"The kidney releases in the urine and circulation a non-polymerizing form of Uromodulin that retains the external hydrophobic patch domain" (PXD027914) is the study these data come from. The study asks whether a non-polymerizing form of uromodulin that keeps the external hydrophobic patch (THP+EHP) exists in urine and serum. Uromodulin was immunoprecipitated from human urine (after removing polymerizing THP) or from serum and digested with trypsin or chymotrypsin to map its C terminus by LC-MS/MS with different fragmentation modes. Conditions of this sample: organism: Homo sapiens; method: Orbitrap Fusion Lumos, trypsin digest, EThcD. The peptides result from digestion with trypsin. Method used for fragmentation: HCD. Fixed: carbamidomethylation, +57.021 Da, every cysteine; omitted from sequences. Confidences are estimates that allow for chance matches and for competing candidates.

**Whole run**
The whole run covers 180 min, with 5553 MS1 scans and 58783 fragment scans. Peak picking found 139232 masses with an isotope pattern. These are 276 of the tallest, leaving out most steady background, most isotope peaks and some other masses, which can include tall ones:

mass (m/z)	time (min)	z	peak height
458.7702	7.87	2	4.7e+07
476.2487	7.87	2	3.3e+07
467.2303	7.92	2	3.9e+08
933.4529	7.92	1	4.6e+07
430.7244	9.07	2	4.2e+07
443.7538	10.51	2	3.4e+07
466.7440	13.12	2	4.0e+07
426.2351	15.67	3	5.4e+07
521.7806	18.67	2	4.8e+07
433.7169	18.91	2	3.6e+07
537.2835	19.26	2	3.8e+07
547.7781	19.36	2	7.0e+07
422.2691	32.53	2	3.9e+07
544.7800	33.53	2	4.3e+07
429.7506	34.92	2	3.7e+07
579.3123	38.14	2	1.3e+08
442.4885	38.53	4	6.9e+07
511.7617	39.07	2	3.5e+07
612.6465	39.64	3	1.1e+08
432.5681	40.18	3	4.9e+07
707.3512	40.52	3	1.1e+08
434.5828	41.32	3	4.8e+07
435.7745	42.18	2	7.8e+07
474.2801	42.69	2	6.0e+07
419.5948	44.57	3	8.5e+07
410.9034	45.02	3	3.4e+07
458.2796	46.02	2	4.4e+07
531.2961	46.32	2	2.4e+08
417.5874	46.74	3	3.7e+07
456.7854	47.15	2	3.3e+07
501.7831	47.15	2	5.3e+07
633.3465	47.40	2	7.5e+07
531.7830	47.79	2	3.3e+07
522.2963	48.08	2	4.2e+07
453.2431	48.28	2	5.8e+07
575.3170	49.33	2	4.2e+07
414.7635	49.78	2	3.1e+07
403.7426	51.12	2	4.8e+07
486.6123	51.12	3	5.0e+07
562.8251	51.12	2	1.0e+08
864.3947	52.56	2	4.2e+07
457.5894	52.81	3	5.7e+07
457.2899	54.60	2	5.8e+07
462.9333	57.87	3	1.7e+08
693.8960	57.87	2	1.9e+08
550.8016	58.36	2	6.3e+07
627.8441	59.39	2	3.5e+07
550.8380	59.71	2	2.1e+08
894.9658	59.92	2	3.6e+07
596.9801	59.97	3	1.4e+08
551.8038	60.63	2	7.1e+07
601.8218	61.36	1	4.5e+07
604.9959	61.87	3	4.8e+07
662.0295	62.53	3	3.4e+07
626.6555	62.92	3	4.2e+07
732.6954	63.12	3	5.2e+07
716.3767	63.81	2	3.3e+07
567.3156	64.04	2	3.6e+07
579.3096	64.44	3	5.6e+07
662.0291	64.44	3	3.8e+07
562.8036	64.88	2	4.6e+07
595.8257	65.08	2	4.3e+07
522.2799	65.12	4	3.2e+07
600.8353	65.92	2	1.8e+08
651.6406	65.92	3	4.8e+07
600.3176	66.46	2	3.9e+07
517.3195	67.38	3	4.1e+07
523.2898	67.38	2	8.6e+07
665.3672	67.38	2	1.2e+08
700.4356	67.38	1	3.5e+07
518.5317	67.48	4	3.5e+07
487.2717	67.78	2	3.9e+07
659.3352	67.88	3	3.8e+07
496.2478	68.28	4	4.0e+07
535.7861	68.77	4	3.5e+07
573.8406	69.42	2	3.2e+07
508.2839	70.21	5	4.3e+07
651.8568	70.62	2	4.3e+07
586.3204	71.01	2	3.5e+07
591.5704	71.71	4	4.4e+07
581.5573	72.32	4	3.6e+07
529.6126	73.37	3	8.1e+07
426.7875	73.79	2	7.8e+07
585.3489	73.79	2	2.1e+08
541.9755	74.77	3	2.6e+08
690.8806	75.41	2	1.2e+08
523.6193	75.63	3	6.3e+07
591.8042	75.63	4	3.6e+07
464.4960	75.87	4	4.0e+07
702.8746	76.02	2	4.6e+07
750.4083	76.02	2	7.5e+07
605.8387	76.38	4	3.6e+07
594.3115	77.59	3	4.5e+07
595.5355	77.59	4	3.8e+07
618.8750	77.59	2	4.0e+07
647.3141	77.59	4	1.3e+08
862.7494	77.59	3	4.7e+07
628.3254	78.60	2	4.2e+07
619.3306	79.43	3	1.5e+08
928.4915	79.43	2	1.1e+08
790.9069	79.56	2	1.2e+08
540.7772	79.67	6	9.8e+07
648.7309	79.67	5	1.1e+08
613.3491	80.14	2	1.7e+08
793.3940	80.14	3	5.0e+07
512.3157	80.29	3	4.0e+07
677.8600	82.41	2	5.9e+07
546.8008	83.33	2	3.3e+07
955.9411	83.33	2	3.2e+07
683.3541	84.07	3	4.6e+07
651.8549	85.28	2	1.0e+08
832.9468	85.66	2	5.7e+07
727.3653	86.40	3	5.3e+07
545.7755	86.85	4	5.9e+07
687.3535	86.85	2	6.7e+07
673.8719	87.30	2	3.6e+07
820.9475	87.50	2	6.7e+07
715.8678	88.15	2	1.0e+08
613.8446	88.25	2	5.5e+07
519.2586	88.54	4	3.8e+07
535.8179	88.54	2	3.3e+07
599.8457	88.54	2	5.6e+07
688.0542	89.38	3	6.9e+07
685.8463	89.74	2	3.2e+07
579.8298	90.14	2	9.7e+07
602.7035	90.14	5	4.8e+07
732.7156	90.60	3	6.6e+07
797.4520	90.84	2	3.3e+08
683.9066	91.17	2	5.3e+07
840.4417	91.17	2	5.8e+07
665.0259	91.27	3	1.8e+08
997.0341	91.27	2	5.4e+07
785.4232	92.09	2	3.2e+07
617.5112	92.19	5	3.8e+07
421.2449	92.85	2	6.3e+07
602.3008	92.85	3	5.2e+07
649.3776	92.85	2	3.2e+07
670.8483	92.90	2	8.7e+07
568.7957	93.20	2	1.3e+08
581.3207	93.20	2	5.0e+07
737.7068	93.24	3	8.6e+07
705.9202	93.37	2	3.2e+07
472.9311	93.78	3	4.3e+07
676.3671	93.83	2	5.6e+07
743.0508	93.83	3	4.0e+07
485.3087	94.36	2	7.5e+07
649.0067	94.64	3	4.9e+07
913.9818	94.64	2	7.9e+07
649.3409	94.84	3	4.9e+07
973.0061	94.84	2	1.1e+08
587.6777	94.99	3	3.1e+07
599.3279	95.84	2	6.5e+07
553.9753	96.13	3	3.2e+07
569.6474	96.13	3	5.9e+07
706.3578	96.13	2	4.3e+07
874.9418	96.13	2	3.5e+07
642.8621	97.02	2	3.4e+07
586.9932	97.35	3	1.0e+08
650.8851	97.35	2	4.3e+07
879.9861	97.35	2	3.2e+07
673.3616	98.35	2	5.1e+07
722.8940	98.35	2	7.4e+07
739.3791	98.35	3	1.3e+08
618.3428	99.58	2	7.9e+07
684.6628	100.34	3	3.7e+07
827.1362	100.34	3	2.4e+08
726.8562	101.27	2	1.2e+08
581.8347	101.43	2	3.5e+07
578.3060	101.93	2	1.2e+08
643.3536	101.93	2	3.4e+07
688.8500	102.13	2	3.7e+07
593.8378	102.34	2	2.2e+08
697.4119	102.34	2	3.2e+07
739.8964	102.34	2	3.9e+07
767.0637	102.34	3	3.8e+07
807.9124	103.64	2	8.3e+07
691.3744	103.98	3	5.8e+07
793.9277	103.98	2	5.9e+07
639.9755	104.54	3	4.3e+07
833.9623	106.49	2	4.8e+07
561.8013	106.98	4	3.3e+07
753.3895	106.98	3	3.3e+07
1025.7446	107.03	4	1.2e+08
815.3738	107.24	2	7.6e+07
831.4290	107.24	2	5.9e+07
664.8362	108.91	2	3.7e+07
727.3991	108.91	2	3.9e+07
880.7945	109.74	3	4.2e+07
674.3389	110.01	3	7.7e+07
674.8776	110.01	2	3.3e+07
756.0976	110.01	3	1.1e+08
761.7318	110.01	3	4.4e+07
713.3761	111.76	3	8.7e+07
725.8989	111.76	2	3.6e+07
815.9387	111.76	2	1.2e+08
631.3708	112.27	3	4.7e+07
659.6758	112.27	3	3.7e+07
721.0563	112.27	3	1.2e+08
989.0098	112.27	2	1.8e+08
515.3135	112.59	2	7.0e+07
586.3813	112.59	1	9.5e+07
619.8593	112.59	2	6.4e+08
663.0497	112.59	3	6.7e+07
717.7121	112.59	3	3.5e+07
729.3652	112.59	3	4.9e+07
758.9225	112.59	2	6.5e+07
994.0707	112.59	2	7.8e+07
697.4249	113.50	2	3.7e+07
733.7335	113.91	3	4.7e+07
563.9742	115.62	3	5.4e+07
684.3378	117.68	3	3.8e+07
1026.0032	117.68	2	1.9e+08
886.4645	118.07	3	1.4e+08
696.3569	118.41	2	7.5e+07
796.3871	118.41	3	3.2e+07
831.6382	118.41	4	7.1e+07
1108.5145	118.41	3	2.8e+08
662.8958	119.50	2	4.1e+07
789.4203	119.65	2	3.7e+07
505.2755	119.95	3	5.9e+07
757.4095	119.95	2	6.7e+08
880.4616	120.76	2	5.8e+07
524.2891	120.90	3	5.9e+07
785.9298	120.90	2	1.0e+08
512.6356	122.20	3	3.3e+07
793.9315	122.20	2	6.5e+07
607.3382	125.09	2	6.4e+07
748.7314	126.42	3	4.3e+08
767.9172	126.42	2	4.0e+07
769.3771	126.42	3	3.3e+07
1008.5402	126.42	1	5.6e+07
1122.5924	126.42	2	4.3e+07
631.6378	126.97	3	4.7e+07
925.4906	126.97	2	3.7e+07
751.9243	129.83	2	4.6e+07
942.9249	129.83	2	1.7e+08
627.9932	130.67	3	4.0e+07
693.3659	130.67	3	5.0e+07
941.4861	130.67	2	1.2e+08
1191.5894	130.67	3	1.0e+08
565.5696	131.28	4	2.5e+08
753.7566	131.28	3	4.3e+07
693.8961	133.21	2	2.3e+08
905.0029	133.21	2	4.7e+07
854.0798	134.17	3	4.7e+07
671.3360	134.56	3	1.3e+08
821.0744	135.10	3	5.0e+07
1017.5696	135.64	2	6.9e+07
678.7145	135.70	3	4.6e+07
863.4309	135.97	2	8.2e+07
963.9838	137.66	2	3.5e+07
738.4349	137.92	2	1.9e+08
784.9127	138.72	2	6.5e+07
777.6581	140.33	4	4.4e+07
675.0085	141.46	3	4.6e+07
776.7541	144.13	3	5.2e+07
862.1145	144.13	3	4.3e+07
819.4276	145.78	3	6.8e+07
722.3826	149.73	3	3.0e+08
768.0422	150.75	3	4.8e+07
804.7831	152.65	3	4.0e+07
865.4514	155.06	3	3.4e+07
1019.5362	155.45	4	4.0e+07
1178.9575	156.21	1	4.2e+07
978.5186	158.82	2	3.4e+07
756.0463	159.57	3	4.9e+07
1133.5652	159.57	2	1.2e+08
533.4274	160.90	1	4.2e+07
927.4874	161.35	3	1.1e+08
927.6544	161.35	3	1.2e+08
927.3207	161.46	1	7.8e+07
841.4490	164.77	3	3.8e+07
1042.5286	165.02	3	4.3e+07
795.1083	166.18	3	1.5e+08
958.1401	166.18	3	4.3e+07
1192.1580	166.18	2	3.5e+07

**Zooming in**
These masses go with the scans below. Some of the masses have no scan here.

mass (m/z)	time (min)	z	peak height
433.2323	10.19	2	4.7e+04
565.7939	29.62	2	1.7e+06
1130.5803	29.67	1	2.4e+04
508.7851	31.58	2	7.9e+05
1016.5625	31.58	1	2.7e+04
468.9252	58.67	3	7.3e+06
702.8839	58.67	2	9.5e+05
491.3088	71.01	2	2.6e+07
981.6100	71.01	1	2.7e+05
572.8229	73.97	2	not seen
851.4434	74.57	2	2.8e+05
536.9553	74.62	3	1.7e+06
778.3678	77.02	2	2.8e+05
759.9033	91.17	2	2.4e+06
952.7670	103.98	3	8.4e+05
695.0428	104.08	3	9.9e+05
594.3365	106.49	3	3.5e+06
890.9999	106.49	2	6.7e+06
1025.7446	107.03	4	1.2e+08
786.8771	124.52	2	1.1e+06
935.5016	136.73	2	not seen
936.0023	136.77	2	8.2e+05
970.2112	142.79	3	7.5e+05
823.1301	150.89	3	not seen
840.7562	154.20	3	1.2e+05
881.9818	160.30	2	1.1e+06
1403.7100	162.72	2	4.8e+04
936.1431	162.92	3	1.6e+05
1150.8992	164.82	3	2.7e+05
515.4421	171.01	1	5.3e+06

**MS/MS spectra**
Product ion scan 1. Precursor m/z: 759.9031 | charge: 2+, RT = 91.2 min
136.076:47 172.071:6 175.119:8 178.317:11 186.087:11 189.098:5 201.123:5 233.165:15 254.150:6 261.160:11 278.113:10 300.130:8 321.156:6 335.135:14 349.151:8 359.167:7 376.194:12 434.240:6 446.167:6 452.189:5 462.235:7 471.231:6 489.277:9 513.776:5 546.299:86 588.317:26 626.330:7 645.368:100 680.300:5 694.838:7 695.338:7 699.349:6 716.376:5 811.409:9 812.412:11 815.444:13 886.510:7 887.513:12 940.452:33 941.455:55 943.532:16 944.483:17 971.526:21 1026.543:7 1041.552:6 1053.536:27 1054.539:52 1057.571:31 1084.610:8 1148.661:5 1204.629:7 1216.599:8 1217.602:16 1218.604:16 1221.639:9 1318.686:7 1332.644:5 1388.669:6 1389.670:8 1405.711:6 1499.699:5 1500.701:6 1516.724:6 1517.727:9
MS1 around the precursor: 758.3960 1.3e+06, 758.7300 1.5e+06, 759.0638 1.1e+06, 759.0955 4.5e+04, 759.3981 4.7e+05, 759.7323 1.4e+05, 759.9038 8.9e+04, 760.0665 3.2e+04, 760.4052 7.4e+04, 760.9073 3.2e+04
Annotation: [(588.317, "y5"), (716.376, "y6"), (815.444, "y7"), (944.483, "y8"), (1057.571, "y9"), (1204.629, "y10"), (1318.686, "y12"), (1405.711, "y13"), (201.123, "b2"), (462.235, "b5"), (699.349, "y6-NH3"), (434.240, "a5")]
Proposed sequence: ISGGFLEVQPNMVK
Estimated confidence: 0.99

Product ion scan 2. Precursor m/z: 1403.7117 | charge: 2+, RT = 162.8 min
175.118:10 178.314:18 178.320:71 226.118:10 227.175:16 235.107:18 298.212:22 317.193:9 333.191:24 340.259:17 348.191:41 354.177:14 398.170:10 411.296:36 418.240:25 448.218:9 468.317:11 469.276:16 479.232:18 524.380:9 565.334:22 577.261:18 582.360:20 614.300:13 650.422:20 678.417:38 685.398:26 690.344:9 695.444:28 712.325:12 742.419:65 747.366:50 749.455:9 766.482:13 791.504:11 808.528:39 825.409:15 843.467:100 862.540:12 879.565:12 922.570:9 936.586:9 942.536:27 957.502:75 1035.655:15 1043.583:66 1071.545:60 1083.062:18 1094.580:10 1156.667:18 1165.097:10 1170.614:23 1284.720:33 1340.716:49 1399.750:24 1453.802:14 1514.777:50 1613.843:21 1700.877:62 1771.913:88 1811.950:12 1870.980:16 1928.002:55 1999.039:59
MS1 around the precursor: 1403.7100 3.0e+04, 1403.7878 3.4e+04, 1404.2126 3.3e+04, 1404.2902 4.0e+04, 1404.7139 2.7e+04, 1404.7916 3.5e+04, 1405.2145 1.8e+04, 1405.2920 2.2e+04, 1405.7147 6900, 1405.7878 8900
Annotation: [(333.191, "y2"), (448.218, "y3"), (577.261, "y4"), (690.344, "y5"), (747.366, "y6"), (957.502, "y8"), (1071.545, "y9"), (1170.614, "y10"), (1340.716, "y12"), (1453.802, "y13"), (1811.950, "y16"), (1083.062, "y19(2+)"), (235.107, "b2"), (348.191, "b3"), (479.232, "b4"), (354.177, "int PQQ"), (712.325, "int PQQTEQ")]
Proposed sequence: YALMYPQQTEQLGLVNPIGLEDWK
Estimated confidence: 0.99

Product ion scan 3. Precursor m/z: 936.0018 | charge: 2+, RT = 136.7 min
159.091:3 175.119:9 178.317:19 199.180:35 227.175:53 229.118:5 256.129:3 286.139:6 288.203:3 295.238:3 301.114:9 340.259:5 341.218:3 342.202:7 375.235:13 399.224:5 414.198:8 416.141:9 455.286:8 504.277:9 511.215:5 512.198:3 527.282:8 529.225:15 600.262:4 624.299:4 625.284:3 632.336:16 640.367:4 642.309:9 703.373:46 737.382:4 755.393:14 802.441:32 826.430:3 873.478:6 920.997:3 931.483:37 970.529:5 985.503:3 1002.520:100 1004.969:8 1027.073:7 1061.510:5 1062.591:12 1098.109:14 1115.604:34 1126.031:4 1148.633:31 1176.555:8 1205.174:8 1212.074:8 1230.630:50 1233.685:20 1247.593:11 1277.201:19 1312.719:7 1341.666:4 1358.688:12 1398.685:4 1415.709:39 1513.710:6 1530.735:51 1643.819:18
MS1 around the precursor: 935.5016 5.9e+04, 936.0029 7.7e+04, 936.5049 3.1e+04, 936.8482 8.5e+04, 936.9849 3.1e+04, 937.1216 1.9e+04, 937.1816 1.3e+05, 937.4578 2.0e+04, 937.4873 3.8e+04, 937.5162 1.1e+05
Annotation: [(175.119, "y1"), (288.203, "y2"), (375.235, "y3"), (504.277, "y4"), (632.336, "y5"), (703.373, "y6"), (802.441, "y7"), (931.483, "y8"), (1002.520, "y9"), (1115.604, "y10"), (1230.630, "y11"), (1358.688, "y12"), (1415.709, "y13"), (1530.735, "y14"), (1643.819, "y15"), (227.175, "b2"), (340.259, "b3"), (455.286, "b4"), (640.367, "b6"), (755.393, "b7"), (985.503, "y9-NH3"), (1341.666, "y12-NH3"), (1398.685, "y13-NH3"), (1513.710, "y14-NH3"), (737.382, "b7-H2O"), (199.180, "a2"), (229.118, "int ID"), (286.139, "int IDG"), (301.114, "int DGQ"), (342.202, "int LID"), (399.224, "int LIDG"), (414.198, "int IDGQ"), (416.141, "int DGQD")]
Proposed sequence: ILIDGQDIAEVAQESLR with an M+1 precursor
Estimated confidence: 0.99

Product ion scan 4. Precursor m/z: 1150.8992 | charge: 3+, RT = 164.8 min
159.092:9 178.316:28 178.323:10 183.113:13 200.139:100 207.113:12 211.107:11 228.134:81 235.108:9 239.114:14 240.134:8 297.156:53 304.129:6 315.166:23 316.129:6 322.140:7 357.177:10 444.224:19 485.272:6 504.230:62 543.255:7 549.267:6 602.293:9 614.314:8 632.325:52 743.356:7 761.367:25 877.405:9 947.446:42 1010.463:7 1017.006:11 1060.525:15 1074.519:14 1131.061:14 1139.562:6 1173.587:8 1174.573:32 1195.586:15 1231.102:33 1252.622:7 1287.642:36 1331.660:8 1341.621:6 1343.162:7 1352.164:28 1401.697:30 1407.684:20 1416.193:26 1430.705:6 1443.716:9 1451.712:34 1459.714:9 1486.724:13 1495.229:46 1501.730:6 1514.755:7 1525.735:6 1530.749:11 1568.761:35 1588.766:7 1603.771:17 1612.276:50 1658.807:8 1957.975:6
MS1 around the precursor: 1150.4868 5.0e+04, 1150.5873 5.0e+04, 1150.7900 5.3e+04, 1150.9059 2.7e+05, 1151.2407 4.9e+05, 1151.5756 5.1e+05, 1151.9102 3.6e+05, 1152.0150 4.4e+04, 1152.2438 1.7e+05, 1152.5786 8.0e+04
Annotation: [(504.230, "y5"), (632.325, "y6"), (761.367, "y7"), (947.446, "y8"), (1060.525, "y9"), (1174.573, "y10"), (1401.697, "y13"), (1530.749, "y14"), (1658.807, "y15"), (1017.006, "y18(2+)"), (1074.519, "y19(2+)"), (1131.061, "y20(2+)"), (1195.586, "y21(2+)"), (1231.102, "y22(2+)"), (1352.164, "y24(2+)"), (1416.193, "y25(2+)"), (1451.712, "y26(2+)"), (1495.229, "y27(2+)"), (1568.761, "y28(2+)"), (1612.276, "y29(2+)"), (228.134, "b2"), (315.166, "b3"), (549.267, "b5"), (877.405, "b8"), (1252.622, "b23(2+)"), (614.314, "y6-H2O"), (743.356, "y7-H2O"), (1343.162, "y24-H2O(2+)"), (1407.684, "y25-NH3(2+)"), (1486.724, "y27-NH3(2+)"), (1603.771, "y29-NH3(2+)"), (211.107, "b2-NH3"), (297.156, "b3-H2O"), (444.224, "b4-H2O"), (602.293, "b6-H2O"), (200.139, "a2"), (207.113, "int SF-CO"), (235.108, "int SF"), (304.129, "int SFS-H2O"), (316.129, "int WE"), (322.140, "int SFS"), (357.177, "int EGGI"), (543.255, "int NLWE"), (159.092, "immonium W")]
Proposed sequence: NLSFSAQELAEIDRFAQEGGINLWEKPSTAE
Estimated confidence: 0.99

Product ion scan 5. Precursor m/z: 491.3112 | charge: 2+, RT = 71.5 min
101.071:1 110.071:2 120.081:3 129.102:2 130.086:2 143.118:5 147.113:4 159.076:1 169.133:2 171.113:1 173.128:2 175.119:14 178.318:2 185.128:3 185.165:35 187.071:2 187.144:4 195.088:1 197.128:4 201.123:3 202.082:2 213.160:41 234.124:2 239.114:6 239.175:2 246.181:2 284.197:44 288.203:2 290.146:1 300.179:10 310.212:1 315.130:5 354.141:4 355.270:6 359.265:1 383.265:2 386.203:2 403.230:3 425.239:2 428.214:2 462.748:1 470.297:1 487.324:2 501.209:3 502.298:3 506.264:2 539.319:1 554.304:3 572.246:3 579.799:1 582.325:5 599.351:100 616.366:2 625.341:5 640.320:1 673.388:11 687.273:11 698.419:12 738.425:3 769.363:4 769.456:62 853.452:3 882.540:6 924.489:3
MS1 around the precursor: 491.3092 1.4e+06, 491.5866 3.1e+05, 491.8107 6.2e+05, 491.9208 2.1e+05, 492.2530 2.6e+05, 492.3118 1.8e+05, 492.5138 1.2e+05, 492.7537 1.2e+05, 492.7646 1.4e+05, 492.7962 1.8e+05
Annotation: [(175.119, "y1"), (290.146, "y2"), (403.230, "y3"), (502.298, "y4"), (599.351, "y5"), (300.179, "y5(2+)"), (698.419, "y6"), (769.456, "y7"), (882.540, "y8"), (213.160, "b2"), (284.197, "b3"), (383.265, "b4"), (386.203, "y3-NH3"), (582.325, "y5-NH3"), (185.165, "a2"), (355.270, "a4"), (143.118, "int AV-CO"), (169.133, "int VP-CO"), (171.113, "int AV"), (185.128, "int LA"), (197.128, "int VP"), (310.212, "int PVI"), (425.239, "int PVID")]
Proposed sequence: VLAVPVIDR
Estimated confidence: 0.90

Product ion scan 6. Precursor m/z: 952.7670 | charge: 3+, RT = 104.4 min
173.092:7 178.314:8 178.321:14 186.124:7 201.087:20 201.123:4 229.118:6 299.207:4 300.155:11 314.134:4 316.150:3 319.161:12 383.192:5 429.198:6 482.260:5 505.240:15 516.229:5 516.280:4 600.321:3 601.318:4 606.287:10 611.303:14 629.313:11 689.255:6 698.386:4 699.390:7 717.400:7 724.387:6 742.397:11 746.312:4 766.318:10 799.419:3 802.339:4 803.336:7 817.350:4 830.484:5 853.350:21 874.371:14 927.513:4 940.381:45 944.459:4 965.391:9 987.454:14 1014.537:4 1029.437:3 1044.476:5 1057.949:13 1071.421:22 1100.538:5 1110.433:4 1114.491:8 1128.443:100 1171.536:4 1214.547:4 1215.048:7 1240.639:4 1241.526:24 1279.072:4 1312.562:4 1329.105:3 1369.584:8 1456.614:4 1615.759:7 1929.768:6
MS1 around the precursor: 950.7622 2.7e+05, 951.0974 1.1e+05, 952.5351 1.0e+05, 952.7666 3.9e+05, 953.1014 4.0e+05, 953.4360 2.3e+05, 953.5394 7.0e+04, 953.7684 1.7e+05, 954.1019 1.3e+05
Annotation: [(319.161, "y3"), (505.240, "y4"), (606.287, "y5"), (766.318, "y6"), (853.350, "y7"), (940.381, "y8"), (1071.421, "y9"), (1128.443, "y10"), (1241.526, "y11"), (1312.562, "y12"), (1369.584, "y13"), (1456.614, "y14"), (1929.768, "y18"), (965.391, "y18(2+)"), (1029.437, "y19(2+)"), (1057.949, "y20(2+)"), (1114.491, "y21(2+)"), (1214.547, "y23(2+)"), (1279.072, "y24(2+)"), (201.087, "b2"), (300.155, "b3"), (429.198, "b4"), (516.229, "b5"), (629.313, "b6"), (742.397, "b7"), (799.419, "b8"), (927.513, "b9"), (1240.639, "b12"), (1615.759, "b16"), (1110.433, "y10-H2O"), (611.303, "b6-H2O"), (724.387, "b7-H2O"), (173.092, "a2"), (601.318, "a6"), (186.124, "int GK"), (201.123, "int SL"), (229.118, "int EV"), (299.207, "int LGK"), (314.134, "int PTD"), (316.150, "int VES"), (1215.048, "y23(2+) 13C")]
Proposed sequence: AEVESLLGKPTDCSGALGMSSCTWGDK
Estimated confidence: 0.99

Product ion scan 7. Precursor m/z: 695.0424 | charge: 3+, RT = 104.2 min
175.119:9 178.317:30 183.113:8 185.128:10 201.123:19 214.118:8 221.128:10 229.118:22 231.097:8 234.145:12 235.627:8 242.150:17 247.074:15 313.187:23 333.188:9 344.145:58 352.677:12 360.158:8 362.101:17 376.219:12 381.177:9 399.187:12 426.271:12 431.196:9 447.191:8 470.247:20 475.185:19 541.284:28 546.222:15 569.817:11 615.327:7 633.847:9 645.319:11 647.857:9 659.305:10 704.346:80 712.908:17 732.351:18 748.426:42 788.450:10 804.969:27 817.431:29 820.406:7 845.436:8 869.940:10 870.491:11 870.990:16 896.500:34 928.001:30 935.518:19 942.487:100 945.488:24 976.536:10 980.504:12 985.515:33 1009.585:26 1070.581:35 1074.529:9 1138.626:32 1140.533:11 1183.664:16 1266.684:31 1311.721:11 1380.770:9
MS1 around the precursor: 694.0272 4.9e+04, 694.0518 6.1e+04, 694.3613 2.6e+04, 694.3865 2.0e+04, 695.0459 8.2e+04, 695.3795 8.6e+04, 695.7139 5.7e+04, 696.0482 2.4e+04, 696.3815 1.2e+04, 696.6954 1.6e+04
Annotation: [(234.145, "y2"), (376.219, "y4"), (645.319, "y7"), (732.351, "y8"), (845.436, "y9"), (942.487, "y10"), (1070.581, "y11"), (1183.664, "y12"), (1311.721, "y13"), (712.908, "y14(2+)"), (804.969, "y16(2+)"), (870.491, "y17(2+)"), (928.001, "y18(2+)"), (985.515, "y19(2+)"), (229.118, "b2"), (344.145, "b3"), (475.185, "b4"), (659.305, "b6"), (647.857, "y13-NH3(2+)"), (201.123, "a2"), (447.191, "a4"), (185.128, "int IA"), (242.150, "int LQ"), (247.074, "int DM"), (313.187, "int ALQ"), (360.158, "int DMI"), (362.101, "int DDM"), (426.271, "int IALQ"), (431.196, "int DMIA"), (870.990, "y17(2+) 13C")]
Proposed sequence: IDDMIALQIKPLSGPDAASK
Estimated confidence: 0.99

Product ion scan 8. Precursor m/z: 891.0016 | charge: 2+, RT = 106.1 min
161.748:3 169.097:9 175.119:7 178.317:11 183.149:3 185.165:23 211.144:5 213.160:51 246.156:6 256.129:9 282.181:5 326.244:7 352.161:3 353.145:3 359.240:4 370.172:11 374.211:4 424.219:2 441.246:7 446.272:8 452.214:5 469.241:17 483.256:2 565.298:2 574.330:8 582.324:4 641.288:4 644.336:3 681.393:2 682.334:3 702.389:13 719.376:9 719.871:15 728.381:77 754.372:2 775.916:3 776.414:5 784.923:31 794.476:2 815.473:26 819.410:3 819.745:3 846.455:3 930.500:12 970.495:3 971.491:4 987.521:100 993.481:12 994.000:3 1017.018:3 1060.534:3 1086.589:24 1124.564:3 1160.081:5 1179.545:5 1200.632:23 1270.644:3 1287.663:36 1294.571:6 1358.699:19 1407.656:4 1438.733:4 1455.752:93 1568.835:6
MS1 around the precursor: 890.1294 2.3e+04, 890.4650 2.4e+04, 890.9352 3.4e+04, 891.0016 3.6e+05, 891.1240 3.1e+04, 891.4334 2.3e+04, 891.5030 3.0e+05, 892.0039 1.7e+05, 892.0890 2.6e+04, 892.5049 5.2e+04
Annotation: [(175.119, "y1"), (246.156, "y2"), (359.240, "y3"), (446.272, "y4"), (574.330, "y5"), (702.389, "y6"), (815.473, "y7"), (930.500, "y8"), (987.521, "y9"), (1086.589, "y10"), (1200.632, "y11"), (1287.663, "y12"), (644.336, "y12(2+)"), (1358.699, "y13"), (1455.752, "y14"), (728.381, "y14(2+)"), (1568.835, "y15"), (784.923, "y15(2+)"), (213.160, "b2"), (326.244, "b3"), (794.476, "b8"), (970.495, "y9-NH3"), (1270.644, "y12-NH3"), (1438.733, "y14-NH3"), (719.376, "y14-H2O(2+)"), (719.871, "y14-NH3(2+)"), (775.916, "y15-H2O(2+)"), (776.414, "y15-NH3(2+)"), (185.165, "a2"), (169.097, "int PA"), (183.149, "int LP-CO"), (211.144, "int LP"), (256.129, "int PAS"), (282.181, "int LPA"), (370.172, "int PASN"), (469.241, "int PASNV"), (971.491, "y9-NH3 13C")]
Proposed sequence: LVLPASNVGDLQQSLAR
Estimated confidence: 0.99
Likely interfering peptide: ILM[+15.9949]IDGEPVDYCLAR, 2+, precursor 890.94. Ions: b3 374.211, y5 682.334, y8 993.481, y10 1179.545, y11 1294.571, y12 1407.656

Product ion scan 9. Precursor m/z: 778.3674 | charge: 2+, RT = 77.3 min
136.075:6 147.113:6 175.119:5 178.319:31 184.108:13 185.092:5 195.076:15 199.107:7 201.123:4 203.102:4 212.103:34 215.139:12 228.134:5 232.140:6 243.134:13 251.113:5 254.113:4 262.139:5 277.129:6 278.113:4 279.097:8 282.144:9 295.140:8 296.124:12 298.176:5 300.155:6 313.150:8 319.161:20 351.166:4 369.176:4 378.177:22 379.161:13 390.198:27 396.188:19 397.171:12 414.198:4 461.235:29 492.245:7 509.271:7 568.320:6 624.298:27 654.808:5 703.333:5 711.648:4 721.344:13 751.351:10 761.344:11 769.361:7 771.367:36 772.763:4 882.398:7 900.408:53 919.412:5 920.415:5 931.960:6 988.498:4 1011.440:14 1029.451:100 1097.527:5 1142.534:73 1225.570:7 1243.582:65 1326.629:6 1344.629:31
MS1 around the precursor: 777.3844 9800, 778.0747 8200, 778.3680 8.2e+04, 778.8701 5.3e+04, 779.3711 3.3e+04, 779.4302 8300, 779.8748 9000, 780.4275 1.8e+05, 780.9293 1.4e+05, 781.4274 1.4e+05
Annotation: [(147.113, "y1"), (262.139, "y2"), (319.161, "y3"), (390.198, "y4"), (461.235, "y5"), (624.298, "y6"), (771.367, "y7"), (900.408, "y8"), (1029.451, "y9"), (1142.534, "y10"), (1243.582, "y11"), (1344.629, "y12"), (721.344, "y13(2+)"), (212.103, "b2"), (313.150, "b3"), (414.198, "b4"), (882.398, "y8-H2O"), (1011.440, "y9-H2O"), (1225.570, "y11-H2O"), (1326.629, "y12-H2O"), (195.076, "b2-NH3"), (295.140, "b3-H2O"), (296.124, "b3-NH3"), (396.188, "b4-H2O"), (397.171, "b4-NH3"), (509.271, "b5-H2O"), (184.108, "a2"), (769.361, "p-H2O(2+)"), (185.092, "int TT-H2O"), (199.107, "int PT"), (203.102, "int TT"), (215.139, "int TL"), (243.134, "int LE"), (282.144, "int PTT-H2O"), (300.155, "int PTT"), (136.075, "immonium Y")]
Proposed sequence: NPTTLEEFYAAGDK
Estimated confidence: 0.99

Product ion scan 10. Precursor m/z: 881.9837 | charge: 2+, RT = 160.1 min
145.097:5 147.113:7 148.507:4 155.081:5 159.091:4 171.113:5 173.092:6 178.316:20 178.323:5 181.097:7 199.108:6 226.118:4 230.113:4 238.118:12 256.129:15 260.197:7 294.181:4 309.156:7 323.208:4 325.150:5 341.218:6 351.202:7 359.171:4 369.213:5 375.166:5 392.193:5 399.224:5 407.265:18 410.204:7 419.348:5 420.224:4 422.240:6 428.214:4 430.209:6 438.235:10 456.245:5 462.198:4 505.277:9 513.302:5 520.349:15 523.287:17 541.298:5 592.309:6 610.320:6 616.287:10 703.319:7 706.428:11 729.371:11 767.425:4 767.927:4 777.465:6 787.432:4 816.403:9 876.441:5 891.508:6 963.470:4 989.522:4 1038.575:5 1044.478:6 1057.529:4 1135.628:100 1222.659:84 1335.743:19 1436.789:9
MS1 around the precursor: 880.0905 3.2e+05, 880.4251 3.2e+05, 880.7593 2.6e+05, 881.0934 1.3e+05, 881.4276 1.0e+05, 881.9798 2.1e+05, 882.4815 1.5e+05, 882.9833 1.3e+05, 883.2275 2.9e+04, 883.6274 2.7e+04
Annotation: [(147.113, "y1"), (260.197, "y2"), (407.265, "y3"), (520.349, "y4"), (706.428, "y5"), (777.465, "y6"), (891.508, "y7"), (1038.575, "y8"), (1135.628, "y9"), (1222.659, "y10"), (1335.743, "y11"), (1436.789, "y12"), (767.425, "y13(2+)"), (173.092, "b2"), (230.113, "b3"), (428.214, "b5"), (541.298, "b6"), (1057.529, "b11"), (155.081, "b2-H2O"), (309.156, "b4-H2O"), (410.204, "b5-H2O"), (523.287, "b6-H2O"), (610.320, "b7-H2O"), (145.097, "a2"), (513.302, "a6"), (171.113, "int PT-CO"), (181.097, "int PT-H2O"), (199.108, "int PT"), (226.118, "int AGP"), (238.118, "int GPT-H2O"), (256.129, "int GPT"), (359.171, "int PFN"), (369.213, "int GPTL"), (399.224, "int PTLS"), (430.209, "int PFNA"), (616.287, "int PFNAW"), (729.371, "int PFNAWI"), (159.091, "immonium W"), (767.927, "y13(2+) 13C")]
Proposed sequence: TAGPTLSPFNAWIFLK
Estimated confidence: 0.95

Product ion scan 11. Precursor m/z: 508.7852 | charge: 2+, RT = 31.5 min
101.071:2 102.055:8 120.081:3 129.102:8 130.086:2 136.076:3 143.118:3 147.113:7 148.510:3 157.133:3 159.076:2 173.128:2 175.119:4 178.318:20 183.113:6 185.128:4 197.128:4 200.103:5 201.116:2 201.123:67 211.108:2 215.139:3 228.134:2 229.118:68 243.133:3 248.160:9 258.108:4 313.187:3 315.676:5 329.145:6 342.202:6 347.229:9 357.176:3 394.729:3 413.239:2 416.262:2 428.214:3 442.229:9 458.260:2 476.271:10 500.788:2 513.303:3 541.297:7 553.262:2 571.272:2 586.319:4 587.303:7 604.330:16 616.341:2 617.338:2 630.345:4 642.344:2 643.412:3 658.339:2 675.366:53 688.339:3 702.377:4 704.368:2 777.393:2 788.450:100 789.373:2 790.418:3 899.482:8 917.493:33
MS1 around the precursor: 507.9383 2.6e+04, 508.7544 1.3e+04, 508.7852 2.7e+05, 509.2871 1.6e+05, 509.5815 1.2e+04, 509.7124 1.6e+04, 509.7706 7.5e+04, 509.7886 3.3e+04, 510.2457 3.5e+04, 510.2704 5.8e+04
Annotation: [(147.113, "y1"), (248.160, "y2"), (347.229, "y3"), (476.271, "y4"), (604.330, "y5"), (675.366, "y6"), (788.450, "y7"), (394.729, "y7(2+)"), (917.493, "y8"), (229.118, "b2"), (342.202, "b3"), (413.239, "b4"), (541.297, "b5"), (129.102, "y1-H2O"), (130.086, "y1-NH3"), (458.260, "y4-H2O"), (586.319, "y5-H2O"), (587.303, "y5-NH3"), (658.339, "y6-NH3"), (899.482, "y8-H2O"), (211.108, "b2-H2O"), (201.123, "a2"), (513.303, "a5"), (157.133, "int LA-CO"), (185.128, "int LA"), (200.103, "int AQ"), (215.139, "int EL-CO"), (243.133, "int EL"), (258.108, "int QE"), (313.187, "int LAQ"), (329.145, "int AQE"), (357.176, "int QEV"), (428.214, "int AQEV"), (442.229, "int ELAQ"), (101.071, "immonium Q"), (102.055, "immonium E")]
Proposed sequence: VELAQEVTK
Estimated confidence: 0.99

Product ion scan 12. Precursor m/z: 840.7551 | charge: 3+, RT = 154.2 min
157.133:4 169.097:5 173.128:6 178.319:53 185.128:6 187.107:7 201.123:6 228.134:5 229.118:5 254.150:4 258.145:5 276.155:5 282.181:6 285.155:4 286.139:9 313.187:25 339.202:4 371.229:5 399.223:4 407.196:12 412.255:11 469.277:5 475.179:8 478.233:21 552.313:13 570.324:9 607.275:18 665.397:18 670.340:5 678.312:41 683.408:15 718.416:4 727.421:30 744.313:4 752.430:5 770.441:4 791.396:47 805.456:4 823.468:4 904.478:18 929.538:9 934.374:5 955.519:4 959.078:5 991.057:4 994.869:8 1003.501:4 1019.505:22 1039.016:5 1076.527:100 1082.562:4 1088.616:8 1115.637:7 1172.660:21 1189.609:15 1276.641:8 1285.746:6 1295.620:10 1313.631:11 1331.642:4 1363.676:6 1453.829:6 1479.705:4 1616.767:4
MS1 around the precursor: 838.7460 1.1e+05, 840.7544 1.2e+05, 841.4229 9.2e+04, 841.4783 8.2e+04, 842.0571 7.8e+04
Annotation: [(276.155, "y2"), (407.196, "y3"), (478.233, "y4"), (607.275, "y5"), (678.312, "y6"), (791.396, "y7"), (904.478, "y8"), (1019.505, "y9"), (1076.527, "y10"), (1189.609, "y11"), (1276.641, "y12"), (1363.676, "y13"), (185.128, "b2"), (313.187, "b3"), (412.255, "b4"), (469.277, "b5"), (570.324, "b6"), (683.408, "b7"), (770.441, "b8"), (955.519, "b10"), (1331.642, "b14"), (1616.767, "b17"), (258.145, "y2-H2O"), (552.313, "b6-H2O"), (665.397, "b7-H2O"), (752.430, "b8-H2O"), (823.468, "b9-H2O"), (1313.631, "b14-H2O"), (157.133, "a2"), (173.128, "int IS-CO"), (201.123, "int IS"), (228.134, "int QV"), (229.118, "int DI"), (285.155, "int QVG"), (286.139, "int IGD"), (371.229, "int VGTI"), (399.223, "int IGDI")]
Proposed sequence: IAQVGTISANSDSSIGDIIAEAMEK
Estimated confidence: 0.99

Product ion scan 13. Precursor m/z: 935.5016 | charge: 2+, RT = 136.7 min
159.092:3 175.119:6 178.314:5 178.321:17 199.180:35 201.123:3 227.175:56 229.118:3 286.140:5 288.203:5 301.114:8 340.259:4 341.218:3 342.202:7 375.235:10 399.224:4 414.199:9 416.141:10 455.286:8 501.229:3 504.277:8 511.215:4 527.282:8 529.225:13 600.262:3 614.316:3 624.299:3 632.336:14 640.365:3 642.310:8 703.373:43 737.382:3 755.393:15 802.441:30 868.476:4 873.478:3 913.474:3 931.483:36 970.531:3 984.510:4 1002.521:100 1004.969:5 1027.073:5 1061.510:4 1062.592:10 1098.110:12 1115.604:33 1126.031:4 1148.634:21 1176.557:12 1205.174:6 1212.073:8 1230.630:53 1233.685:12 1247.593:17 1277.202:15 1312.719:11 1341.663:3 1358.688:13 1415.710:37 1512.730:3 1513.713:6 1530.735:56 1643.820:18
Annotation: [(175.119, "y1"), (288.203, "y2"), (375.235, "y3"), (504.277, "y4"), (632.336, "y5"), (703.373, "y6"), (802.441, "y7"), (931.483, "y8"), (1002.521, "y9"), (1115.604, "y10"), (1230.630, "y11"), (1358.688, "y12"), (1415.710, "y13"), (1530.735, "y14"), (1643.820, "y15"), (227.175, "b2"), (340.259, "b3"), (455.286, "b4"), (640.365, "b6"), (755.393, "b7"), (868.476, "b8"), (913.474, "y8-H2O"), (984.510, "y9-H2O"), (1341.663, "y12-NH3"), (1512.730, "y14-H2O"), (1513.713, "y14-NH3"), (737.382, "b7-H2O"), (199.180, "a2"), (201.123, "int SL"), (229.118, "int ID"), (286.140, "int IDG"), (301.114, "int DGQ"), (342.202, "int LID"), (399.224, "int LIDG"), (414.199, "int IDGQ"), (416.141, "int DGQD")]
Proposed sequence: ILIDGQDIAEVAQESLR
Estimated confidence: 0.99

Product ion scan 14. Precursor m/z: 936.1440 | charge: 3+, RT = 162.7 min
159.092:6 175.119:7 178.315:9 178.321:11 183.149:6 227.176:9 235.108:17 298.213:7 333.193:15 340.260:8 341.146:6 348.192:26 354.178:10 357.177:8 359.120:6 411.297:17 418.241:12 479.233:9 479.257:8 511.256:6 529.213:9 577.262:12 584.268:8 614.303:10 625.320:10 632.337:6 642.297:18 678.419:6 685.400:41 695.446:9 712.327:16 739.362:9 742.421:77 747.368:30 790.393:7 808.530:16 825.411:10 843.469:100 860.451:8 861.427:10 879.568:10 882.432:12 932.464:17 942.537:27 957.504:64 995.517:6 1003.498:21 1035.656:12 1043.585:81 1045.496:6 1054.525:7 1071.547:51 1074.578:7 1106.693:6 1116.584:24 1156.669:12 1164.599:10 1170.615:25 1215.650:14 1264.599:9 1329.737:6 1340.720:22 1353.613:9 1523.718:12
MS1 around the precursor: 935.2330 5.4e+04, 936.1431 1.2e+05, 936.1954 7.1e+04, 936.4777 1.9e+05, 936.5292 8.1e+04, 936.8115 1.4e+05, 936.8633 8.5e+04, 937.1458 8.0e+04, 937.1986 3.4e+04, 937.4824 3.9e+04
The same neutral mass as scan 2, at another charge and at about the same time. The peaks in common include that scan's b4, y2, y4, y6, y8, y9, y10 and y12.
Annotation: [(333.193, "y2"), (577.262, "y4"), (747.368, "y6"), (860.451, "y7"), (957.504, "y8"), (479.257, "y8(2+)"), (1071.547, "y9"), (1170.615, "y10"), (1340.720, "y12"), (1164.599, "y20(2+)"), (235.108, "b2"), (348.192, "b3"), (479.233, "b4"), (642.297, "b5"), (1353.613, "b11"), (1523.718, "b13"), (1054.525, "y9-NH3"), (614.303, "a5"), (354.178, "int PQQ"), (584.268, "int PQQTE"), (625.320, "int PIGLED"), (712.327, "int PQQTEQ"), (159.092, "immonium W")]
Proposed sequence: YALMYPQQTEQLGLVNPIGLEDWK
Estimated confidence: 0.99
Likely interfering peptide: GELNELVLAAACIAGVDR, 2+, precursor 935.99. Ions: y1 175.119, y7 790.393, y8 861.427, y9 932.464, y10 1003.498, y11 1116.584, y12 1215.650

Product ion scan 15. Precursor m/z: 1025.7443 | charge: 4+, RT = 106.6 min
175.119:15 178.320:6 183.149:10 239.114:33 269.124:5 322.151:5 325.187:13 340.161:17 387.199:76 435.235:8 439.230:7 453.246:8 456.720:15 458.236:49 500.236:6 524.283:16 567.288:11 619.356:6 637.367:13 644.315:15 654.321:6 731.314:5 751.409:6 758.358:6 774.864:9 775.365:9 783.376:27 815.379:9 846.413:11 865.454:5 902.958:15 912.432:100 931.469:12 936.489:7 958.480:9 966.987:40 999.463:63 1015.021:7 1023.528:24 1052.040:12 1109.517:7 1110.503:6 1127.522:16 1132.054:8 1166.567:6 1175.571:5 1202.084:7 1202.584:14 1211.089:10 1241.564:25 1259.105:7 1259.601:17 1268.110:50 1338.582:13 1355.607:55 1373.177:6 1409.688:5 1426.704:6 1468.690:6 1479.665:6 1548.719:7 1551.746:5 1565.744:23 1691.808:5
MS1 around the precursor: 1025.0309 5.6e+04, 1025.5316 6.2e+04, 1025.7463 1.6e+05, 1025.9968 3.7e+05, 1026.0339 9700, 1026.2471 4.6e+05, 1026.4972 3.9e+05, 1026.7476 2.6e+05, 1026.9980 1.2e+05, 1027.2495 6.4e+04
Annotation: nothing assigned
Proposed sequence: none found

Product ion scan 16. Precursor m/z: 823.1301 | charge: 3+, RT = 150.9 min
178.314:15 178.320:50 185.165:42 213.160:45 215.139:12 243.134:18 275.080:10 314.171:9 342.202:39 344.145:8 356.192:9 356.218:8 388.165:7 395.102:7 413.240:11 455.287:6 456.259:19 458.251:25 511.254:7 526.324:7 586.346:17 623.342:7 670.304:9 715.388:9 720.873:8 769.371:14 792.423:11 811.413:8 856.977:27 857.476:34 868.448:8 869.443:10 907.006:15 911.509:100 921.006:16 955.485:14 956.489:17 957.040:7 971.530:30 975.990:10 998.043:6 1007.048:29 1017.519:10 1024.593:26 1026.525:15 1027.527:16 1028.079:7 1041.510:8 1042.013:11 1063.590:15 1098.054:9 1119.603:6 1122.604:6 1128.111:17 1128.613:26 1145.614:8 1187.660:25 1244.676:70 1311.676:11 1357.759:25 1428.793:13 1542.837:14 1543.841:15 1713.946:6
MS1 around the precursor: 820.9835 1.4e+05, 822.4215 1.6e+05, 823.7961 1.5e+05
Annotation: [(458.251, "y3"), (586.346, "y4"), (715.388, "y5"), (911.509, "y7"), (456.259, "y7(2+)"), (1024.593, "y8"), (1187.660, "y9"), (1244.676, "y10"), (1357.759, "y11"), (1428.793, "y12"), (1542.837, "y13"), (856.977, "y15(2+)"), (921.006, "y16(2+)"), (971.530, "y17(2+)"), (1007.048, "y18(2+)"), (1063.590, "y19(2+)"), (1128.111, "y20(2+)"), (213.160, "b2"), (342.202, "b3"), (455.287, "b4"), (526.324, "b5"), (998.043, "y18-H2O(2+)"), (1119.603, "y20-NH3(2+)"), (185.165, "a2"), (215.139, "int LE-CO"), (243.134, "int LE"), (314.171, "int ELA"), (356.192, "int GLNA"), (356.218, "int LEL"), (857.476, "y15(2+) 13C"), (1128.613, "y20(2+) 13C"), (1543.841, "y13 13C")]
Proposed sequence: VLELATQGLNALGYLPVEKPWR
Estimated confidence: 0.99

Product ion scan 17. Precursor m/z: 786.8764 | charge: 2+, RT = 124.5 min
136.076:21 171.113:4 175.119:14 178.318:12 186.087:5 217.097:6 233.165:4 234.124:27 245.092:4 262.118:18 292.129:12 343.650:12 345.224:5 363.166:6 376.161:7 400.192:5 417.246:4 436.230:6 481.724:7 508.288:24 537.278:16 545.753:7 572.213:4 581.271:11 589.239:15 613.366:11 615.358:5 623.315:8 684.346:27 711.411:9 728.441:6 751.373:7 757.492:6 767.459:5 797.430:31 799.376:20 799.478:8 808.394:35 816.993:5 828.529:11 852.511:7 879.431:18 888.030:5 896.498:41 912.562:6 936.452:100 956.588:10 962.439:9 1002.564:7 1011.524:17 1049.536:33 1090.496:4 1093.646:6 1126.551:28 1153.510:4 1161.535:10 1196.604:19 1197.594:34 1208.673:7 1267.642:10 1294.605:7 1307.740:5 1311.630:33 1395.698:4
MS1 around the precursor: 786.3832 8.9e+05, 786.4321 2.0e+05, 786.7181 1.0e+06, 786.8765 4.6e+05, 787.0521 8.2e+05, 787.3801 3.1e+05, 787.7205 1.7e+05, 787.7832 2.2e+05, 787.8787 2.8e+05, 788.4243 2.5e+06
Annotation: [(175.119, "y1"), (436.230, "y3"), (537.278, "y4"), (684.346, "y5"), (797.430, "y6"), (896.498, "y7"), (1011.524, "y8"), (1126.551, "y9"), (1197.594, "y10"), (1311.630, "y11"), (262.118, "b2"), (376.161, "b3"), (1294.605, "y11-NH3"), (245.092, "b2-NH3"), (234.124, "a2"), (363.166, "int TFN")]
Proposed sequence: NFNADDVLFTFNR
Estimated confidence: 0.99

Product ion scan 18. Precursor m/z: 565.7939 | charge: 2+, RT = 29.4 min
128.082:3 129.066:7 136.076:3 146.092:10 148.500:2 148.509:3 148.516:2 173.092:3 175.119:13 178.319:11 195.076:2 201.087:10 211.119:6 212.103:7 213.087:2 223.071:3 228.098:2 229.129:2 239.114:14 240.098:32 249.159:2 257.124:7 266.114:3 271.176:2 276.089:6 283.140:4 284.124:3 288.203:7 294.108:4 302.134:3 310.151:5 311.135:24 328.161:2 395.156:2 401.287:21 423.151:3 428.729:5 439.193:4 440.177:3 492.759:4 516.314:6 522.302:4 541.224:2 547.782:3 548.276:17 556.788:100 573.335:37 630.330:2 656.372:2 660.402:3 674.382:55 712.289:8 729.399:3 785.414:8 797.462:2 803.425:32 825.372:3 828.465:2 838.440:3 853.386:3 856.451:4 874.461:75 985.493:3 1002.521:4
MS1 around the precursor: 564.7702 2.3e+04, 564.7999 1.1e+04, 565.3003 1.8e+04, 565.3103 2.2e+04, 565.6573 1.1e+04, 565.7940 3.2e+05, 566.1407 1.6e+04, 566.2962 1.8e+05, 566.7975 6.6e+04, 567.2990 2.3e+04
Annotation: [(175.119, "y1"), (288.203, "y2"), (401.287, "y3"), (516.314, "y4"), (573.335, "y5"), (674.382, "y6"), (803.425, "y7"), (874.461, "y8"), (1002.521, "y9"), (257.124, "b2"), (328.161, "b3"), (271.176, "y2-NH3"), (656.372, "y6-H2O"), (785.414, "y7-H2O"), (856.451, "y8-H2O"), (428.729, "y8-H2O(2+)"), (985.493, "y9-NH3"), (492.759, "y9-H2O(2+)"), (239.114, "b2-H2O"), (240.098, "b2-NH3"), (310.151, "b3-H2O"), (311.135, "b3-NH3"), (439.193, "b4-H2O"), (440.177, "b4-NH3"), (541.224, "b5-NH3"), (712.289, "b7-H2O"), (825.372, "b8-H2O"), (229.129, "a2"), (556.788, "p-H2O(2+)"), (173.092, "int AE-CO"), (201.087, "int AE"), (284.124, "int AET-H2O"), (302.134, "int AET")]
Proposed sequence: QQAETGDILR
Estimated confidence: 0.99

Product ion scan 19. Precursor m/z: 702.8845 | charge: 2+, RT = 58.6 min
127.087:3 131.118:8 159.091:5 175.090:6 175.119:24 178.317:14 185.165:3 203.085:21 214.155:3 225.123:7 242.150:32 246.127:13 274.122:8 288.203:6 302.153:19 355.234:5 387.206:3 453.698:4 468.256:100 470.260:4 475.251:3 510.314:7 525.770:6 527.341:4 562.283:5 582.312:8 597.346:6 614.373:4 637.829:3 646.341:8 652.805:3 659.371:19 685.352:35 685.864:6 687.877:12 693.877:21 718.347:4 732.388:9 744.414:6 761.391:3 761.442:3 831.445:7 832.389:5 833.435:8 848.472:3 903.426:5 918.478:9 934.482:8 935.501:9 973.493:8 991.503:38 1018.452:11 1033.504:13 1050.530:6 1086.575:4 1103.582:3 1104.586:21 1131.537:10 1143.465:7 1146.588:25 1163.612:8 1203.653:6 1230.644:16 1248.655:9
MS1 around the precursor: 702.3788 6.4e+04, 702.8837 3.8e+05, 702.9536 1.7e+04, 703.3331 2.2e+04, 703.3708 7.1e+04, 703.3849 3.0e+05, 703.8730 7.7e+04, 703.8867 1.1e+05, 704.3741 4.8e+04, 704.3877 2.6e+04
Annotation: [(175.119, "y1"), (527.341, "y4"), (614.373, "y5"), (761.442, "y6"), (848.472, "y7"), (935.501, "y8"), (468.256, "y8(2+)"), (1050.530, "y9"), (525.770, "y9(2+)"), (1163.612, "y10"), (582.312, "y10(2+)"), (646.341, "y11(2+)"), (242.150, "b2"), (355.234, "b3"), (470.260, "b4"), (1230.644, "b11"), (510.314, "y4-NH3"), (597.346, "y5-NH3"), (744.414, "y6-NH3"), (831.445, "y7-NH3"), (918.478, "y8-NH3"), (1033.504, "y9-NH3"), (1146.588, "y10-NH3"), (637.829, "y11-NH3(2+)"), (225.123, "b2-NH3"), (214.155, "a2"), (693.877, "p-H2O(2+)")]
Proposed sequence: LQLDSSFSPVRR
Estimated confidence: 0.99
Likely interfering peptide: CLLDANGNDLSGR, 2+, precursor 702.83. Ions: b2 274.122, b3 387.206, y7 718.347, y8 832.389, y9 903.426, y10 1018.452, y11 1131.537

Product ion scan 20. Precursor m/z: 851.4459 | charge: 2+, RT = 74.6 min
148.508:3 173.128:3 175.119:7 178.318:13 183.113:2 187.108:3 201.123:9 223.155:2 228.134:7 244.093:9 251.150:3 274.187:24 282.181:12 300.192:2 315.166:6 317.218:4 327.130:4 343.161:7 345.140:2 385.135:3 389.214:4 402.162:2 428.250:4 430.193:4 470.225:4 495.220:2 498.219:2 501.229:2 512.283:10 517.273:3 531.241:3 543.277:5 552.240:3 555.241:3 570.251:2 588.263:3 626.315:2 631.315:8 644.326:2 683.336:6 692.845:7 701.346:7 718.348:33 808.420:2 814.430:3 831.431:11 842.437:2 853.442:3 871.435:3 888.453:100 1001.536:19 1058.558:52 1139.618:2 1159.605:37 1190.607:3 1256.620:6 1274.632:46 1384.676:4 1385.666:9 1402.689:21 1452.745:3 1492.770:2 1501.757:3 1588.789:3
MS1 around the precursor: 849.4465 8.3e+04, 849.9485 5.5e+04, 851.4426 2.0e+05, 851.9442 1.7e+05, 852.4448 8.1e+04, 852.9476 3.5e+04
Annotation: [(175.119, "y1"), (274.187, "y2"), (389.214, "y3"), (517.273, "y4"), (631.315, "y5"), (718.348, "y6"), (831.431, "y7"), (888.453, "y8"), (1001.536, "y9"), (1058.558, "y10"), (1159.605, "y11"), (1274.632, "y12"), (1402.689, "y13"), (1501.757, "y14"), (1588.789, "y15"), (201.123, "b2"), (300.192, "b3"), (428.250, "b4"), (543.277, "b5"), (644.326, "b6"), (701.346, "b7"), (814.430, "b8"), (1256.620, "y12-H2O"), (1384.676, "y13-H2O"), (1385.666, "y13-NH3"), (692.845, "y13-H2O(2+)"), (183.113, "b2-H2O"), (282.181, "b3-H2O"), (626.315, "b6-H2O"), (683.336, "b7-H2O"), (853.442, "b9-H2O"), (173.128, "a2"), (842.437, "p-H2O(2+)"), (187.108, "int SV"), (228.134, "int VQ"), (244.093, "int QD"), (315.166, "int SVQ"), (327.130, "int QDT-H2O"), (343.161, "int VQD"), (345.140, "int QDT"), (402.162, "int QDTG"), (430.193, "int SVQD")]
Proposed sequence: ISVQDTGIGLSNQDVR
Estimated confidence: 0.99

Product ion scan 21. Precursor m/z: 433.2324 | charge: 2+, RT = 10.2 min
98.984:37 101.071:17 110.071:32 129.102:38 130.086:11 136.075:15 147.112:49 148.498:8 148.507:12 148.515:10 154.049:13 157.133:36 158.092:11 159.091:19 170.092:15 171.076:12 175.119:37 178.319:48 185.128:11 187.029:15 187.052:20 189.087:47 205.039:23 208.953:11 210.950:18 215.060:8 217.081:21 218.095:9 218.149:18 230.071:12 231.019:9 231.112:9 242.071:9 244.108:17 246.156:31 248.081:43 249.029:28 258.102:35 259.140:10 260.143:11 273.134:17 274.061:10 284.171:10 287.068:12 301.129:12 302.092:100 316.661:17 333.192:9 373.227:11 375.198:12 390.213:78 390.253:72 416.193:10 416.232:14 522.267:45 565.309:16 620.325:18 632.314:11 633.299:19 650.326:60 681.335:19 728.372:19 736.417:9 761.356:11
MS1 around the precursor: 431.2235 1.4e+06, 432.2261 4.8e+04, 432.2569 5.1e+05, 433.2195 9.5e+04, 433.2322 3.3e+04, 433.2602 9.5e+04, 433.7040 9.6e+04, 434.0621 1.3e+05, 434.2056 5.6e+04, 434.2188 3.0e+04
Annotation: nothing assigned
Proposed sequence: no reliable match

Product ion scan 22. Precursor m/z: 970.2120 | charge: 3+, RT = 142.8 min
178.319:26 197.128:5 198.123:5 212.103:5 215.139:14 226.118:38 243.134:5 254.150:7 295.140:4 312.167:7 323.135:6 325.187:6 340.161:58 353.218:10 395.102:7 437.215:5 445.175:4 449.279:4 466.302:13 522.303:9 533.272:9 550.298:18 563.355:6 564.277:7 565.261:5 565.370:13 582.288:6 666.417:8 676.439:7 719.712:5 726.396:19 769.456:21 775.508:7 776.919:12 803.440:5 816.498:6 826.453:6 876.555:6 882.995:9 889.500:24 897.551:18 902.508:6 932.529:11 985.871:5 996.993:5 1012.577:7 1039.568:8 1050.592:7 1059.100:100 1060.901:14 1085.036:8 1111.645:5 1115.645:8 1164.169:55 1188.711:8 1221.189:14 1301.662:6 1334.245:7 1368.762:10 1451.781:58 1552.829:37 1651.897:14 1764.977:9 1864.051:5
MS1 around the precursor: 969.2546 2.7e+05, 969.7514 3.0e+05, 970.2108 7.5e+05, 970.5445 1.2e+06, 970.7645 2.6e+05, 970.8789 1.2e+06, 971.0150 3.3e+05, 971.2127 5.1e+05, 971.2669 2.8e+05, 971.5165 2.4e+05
Annotation: [(769.456, "y7"), (897.551, "y8"), (449.279, "y8(2+)"), (1012.577, "y9"), (1111.645, "y10"), (1451.781, "y13"), (726.396, "y13(2+)"), (1552.829, "y14"), (776.919, "y14(2+)"), (1651.897, "y15"), (826.453, "y15(2+)"), (1764.977, "y16"), (882.995, "y16(2+)"), (1864.051, "y17"), (932.529, "y17(2+)"), (1059.100, "y20(2+)"), (1115.645, "y21(2+)"), (1164.169, "y22(2+)"), (1221.189, "y23(2+)"), (889.500, "y25(3+)"), (243.134, "b2"), (582.288, "b5"), (1050.592, "y20-NH3(2+)"), (564.277, "b5-H2O"), (565.261, "b5-NH3"), (215.139, "a2"), (198.123, "int PQ-CO"), (212.103, "int NP"), (226.118, "int PQ"), (254.150, "int PGV"), (325.187, "int NPL"), (340.161, "int PQN"), (353.218, "int PGVV"), (437.215, "int PQNP"), (466.302, "int PGVVL"), (550.298, "int PQNPL"), (563.355, "int PLPGVV"), (565.370, "int PGVVLV")]
Proposed sequence: ELPQNPLPGVVLVTPNEVDKPALEALR
Estimated confidence: 0.99

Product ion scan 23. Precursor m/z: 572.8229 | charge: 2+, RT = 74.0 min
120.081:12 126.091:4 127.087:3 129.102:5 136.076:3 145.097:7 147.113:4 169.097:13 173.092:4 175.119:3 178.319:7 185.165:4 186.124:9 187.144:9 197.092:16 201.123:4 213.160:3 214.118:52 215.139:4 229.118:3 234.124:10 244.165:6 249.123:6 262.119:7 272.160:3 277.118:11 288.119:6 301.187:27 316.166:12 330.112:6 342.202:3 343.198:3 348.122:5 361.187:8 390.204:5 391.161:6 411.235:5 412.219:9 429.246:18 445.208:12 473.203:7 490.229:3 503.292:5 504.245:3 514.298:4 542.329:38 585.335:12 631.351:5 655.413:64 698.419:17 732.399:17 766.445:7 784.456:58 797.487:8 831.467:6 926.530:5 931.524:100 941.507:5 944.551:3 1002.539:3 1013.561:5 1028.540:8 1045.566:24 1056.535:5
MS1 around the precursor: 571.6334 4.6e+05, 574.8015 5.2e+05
Annotation: [(147.113, "y1"), (244.165, "y2"), (301.187, "y3"), (429.246, "y4"), (542.329, "y5"), (655.413, "y6"), (784.456, "y7"), (931.524, "y8"), (1045.566, "y9"), (214.118, "b2"), (361.187, "b3"), (490.229, "b4"), (129.102, "y1-H2O"), (411.235, "y4-H2O"), (412.219, "y4-NH3"), (766.445, "y7-H2O"), (1028.540, "y9-NH3"), (197.092, "b2-NH3"), (473.203, "b4-NH3"), (186.124, "a2"), (234.124, "int NF-CO"), (249.123, "int FE-CO"), (262.119, "int NF"), (277.118, "int FE"), (390.204, "int FEI"), (391.161, "int NFE"), (504.245, "int NFEI"), (120.081, "immonium F")]
Proposed sequence: VNFEIIQGPK
Estimated confidence: 0.99

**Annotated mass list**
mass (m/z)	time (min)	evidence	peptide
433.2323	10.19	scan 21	no label
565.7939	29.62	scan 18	QQAETGDILR
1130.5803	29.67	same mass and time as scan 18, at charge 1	QQAETGDILR
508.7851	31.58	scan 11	VELAQEVTK
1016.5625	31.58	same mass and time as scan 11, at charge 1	VELAQEVTK
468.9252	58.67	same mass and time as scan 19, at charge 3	LQLDSSFSPVRR
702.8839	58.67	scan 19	LQLDSSFSPVRR
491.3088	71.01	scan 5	VLAVPVIDR
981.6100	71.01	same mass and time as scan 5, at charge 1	VLAVPVIDR
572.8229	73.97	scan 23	VNFEIIQGPK
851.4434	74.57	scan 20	ISVQDTGIGLSNQDVR
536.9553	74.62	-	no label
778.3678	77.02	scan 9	NPTTLEEFYAAGDK
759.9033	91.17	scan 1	ISGGFLEVQPNMVK
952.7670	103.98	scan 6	AEVESLLGKPTDCSGALGMSSCTWGDK
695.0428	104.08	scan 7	IDDMIALQIKPLSGPDAASK
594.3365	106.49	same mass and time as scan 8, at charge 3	LVLPASNVGDLQQSLAR
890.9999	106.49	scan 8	LVLPASNVGDLQQSLAR
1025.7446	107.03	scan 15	no label
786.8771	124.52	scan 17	NFNADDVLFTFNR
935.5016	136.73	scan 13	ILIDGQDIAEVAQESLR
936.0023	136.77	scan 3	ILIDGQDIAEVAQESLR with an M+1 precursor
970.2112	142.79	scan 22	ELPQNPLPGVVLVTPNEVDKPALEALR
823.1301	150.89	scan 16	VLELATQGLNALGYLPVEKPWR
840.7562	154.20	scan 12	IAQVGTISANSDSSIGDIIAEAMEK
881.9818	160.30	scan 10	TAGPTLSPFNAWIFLK
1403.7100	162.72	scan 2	YALMYPQQTEQLGLVNPIGLEDWK
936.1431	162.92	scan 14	YALMYPQQTEQLGLVNPIGLEDWK
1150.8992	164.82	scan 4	NLSFSAQELAEIDRFAQEGGINLWEKPSTAE
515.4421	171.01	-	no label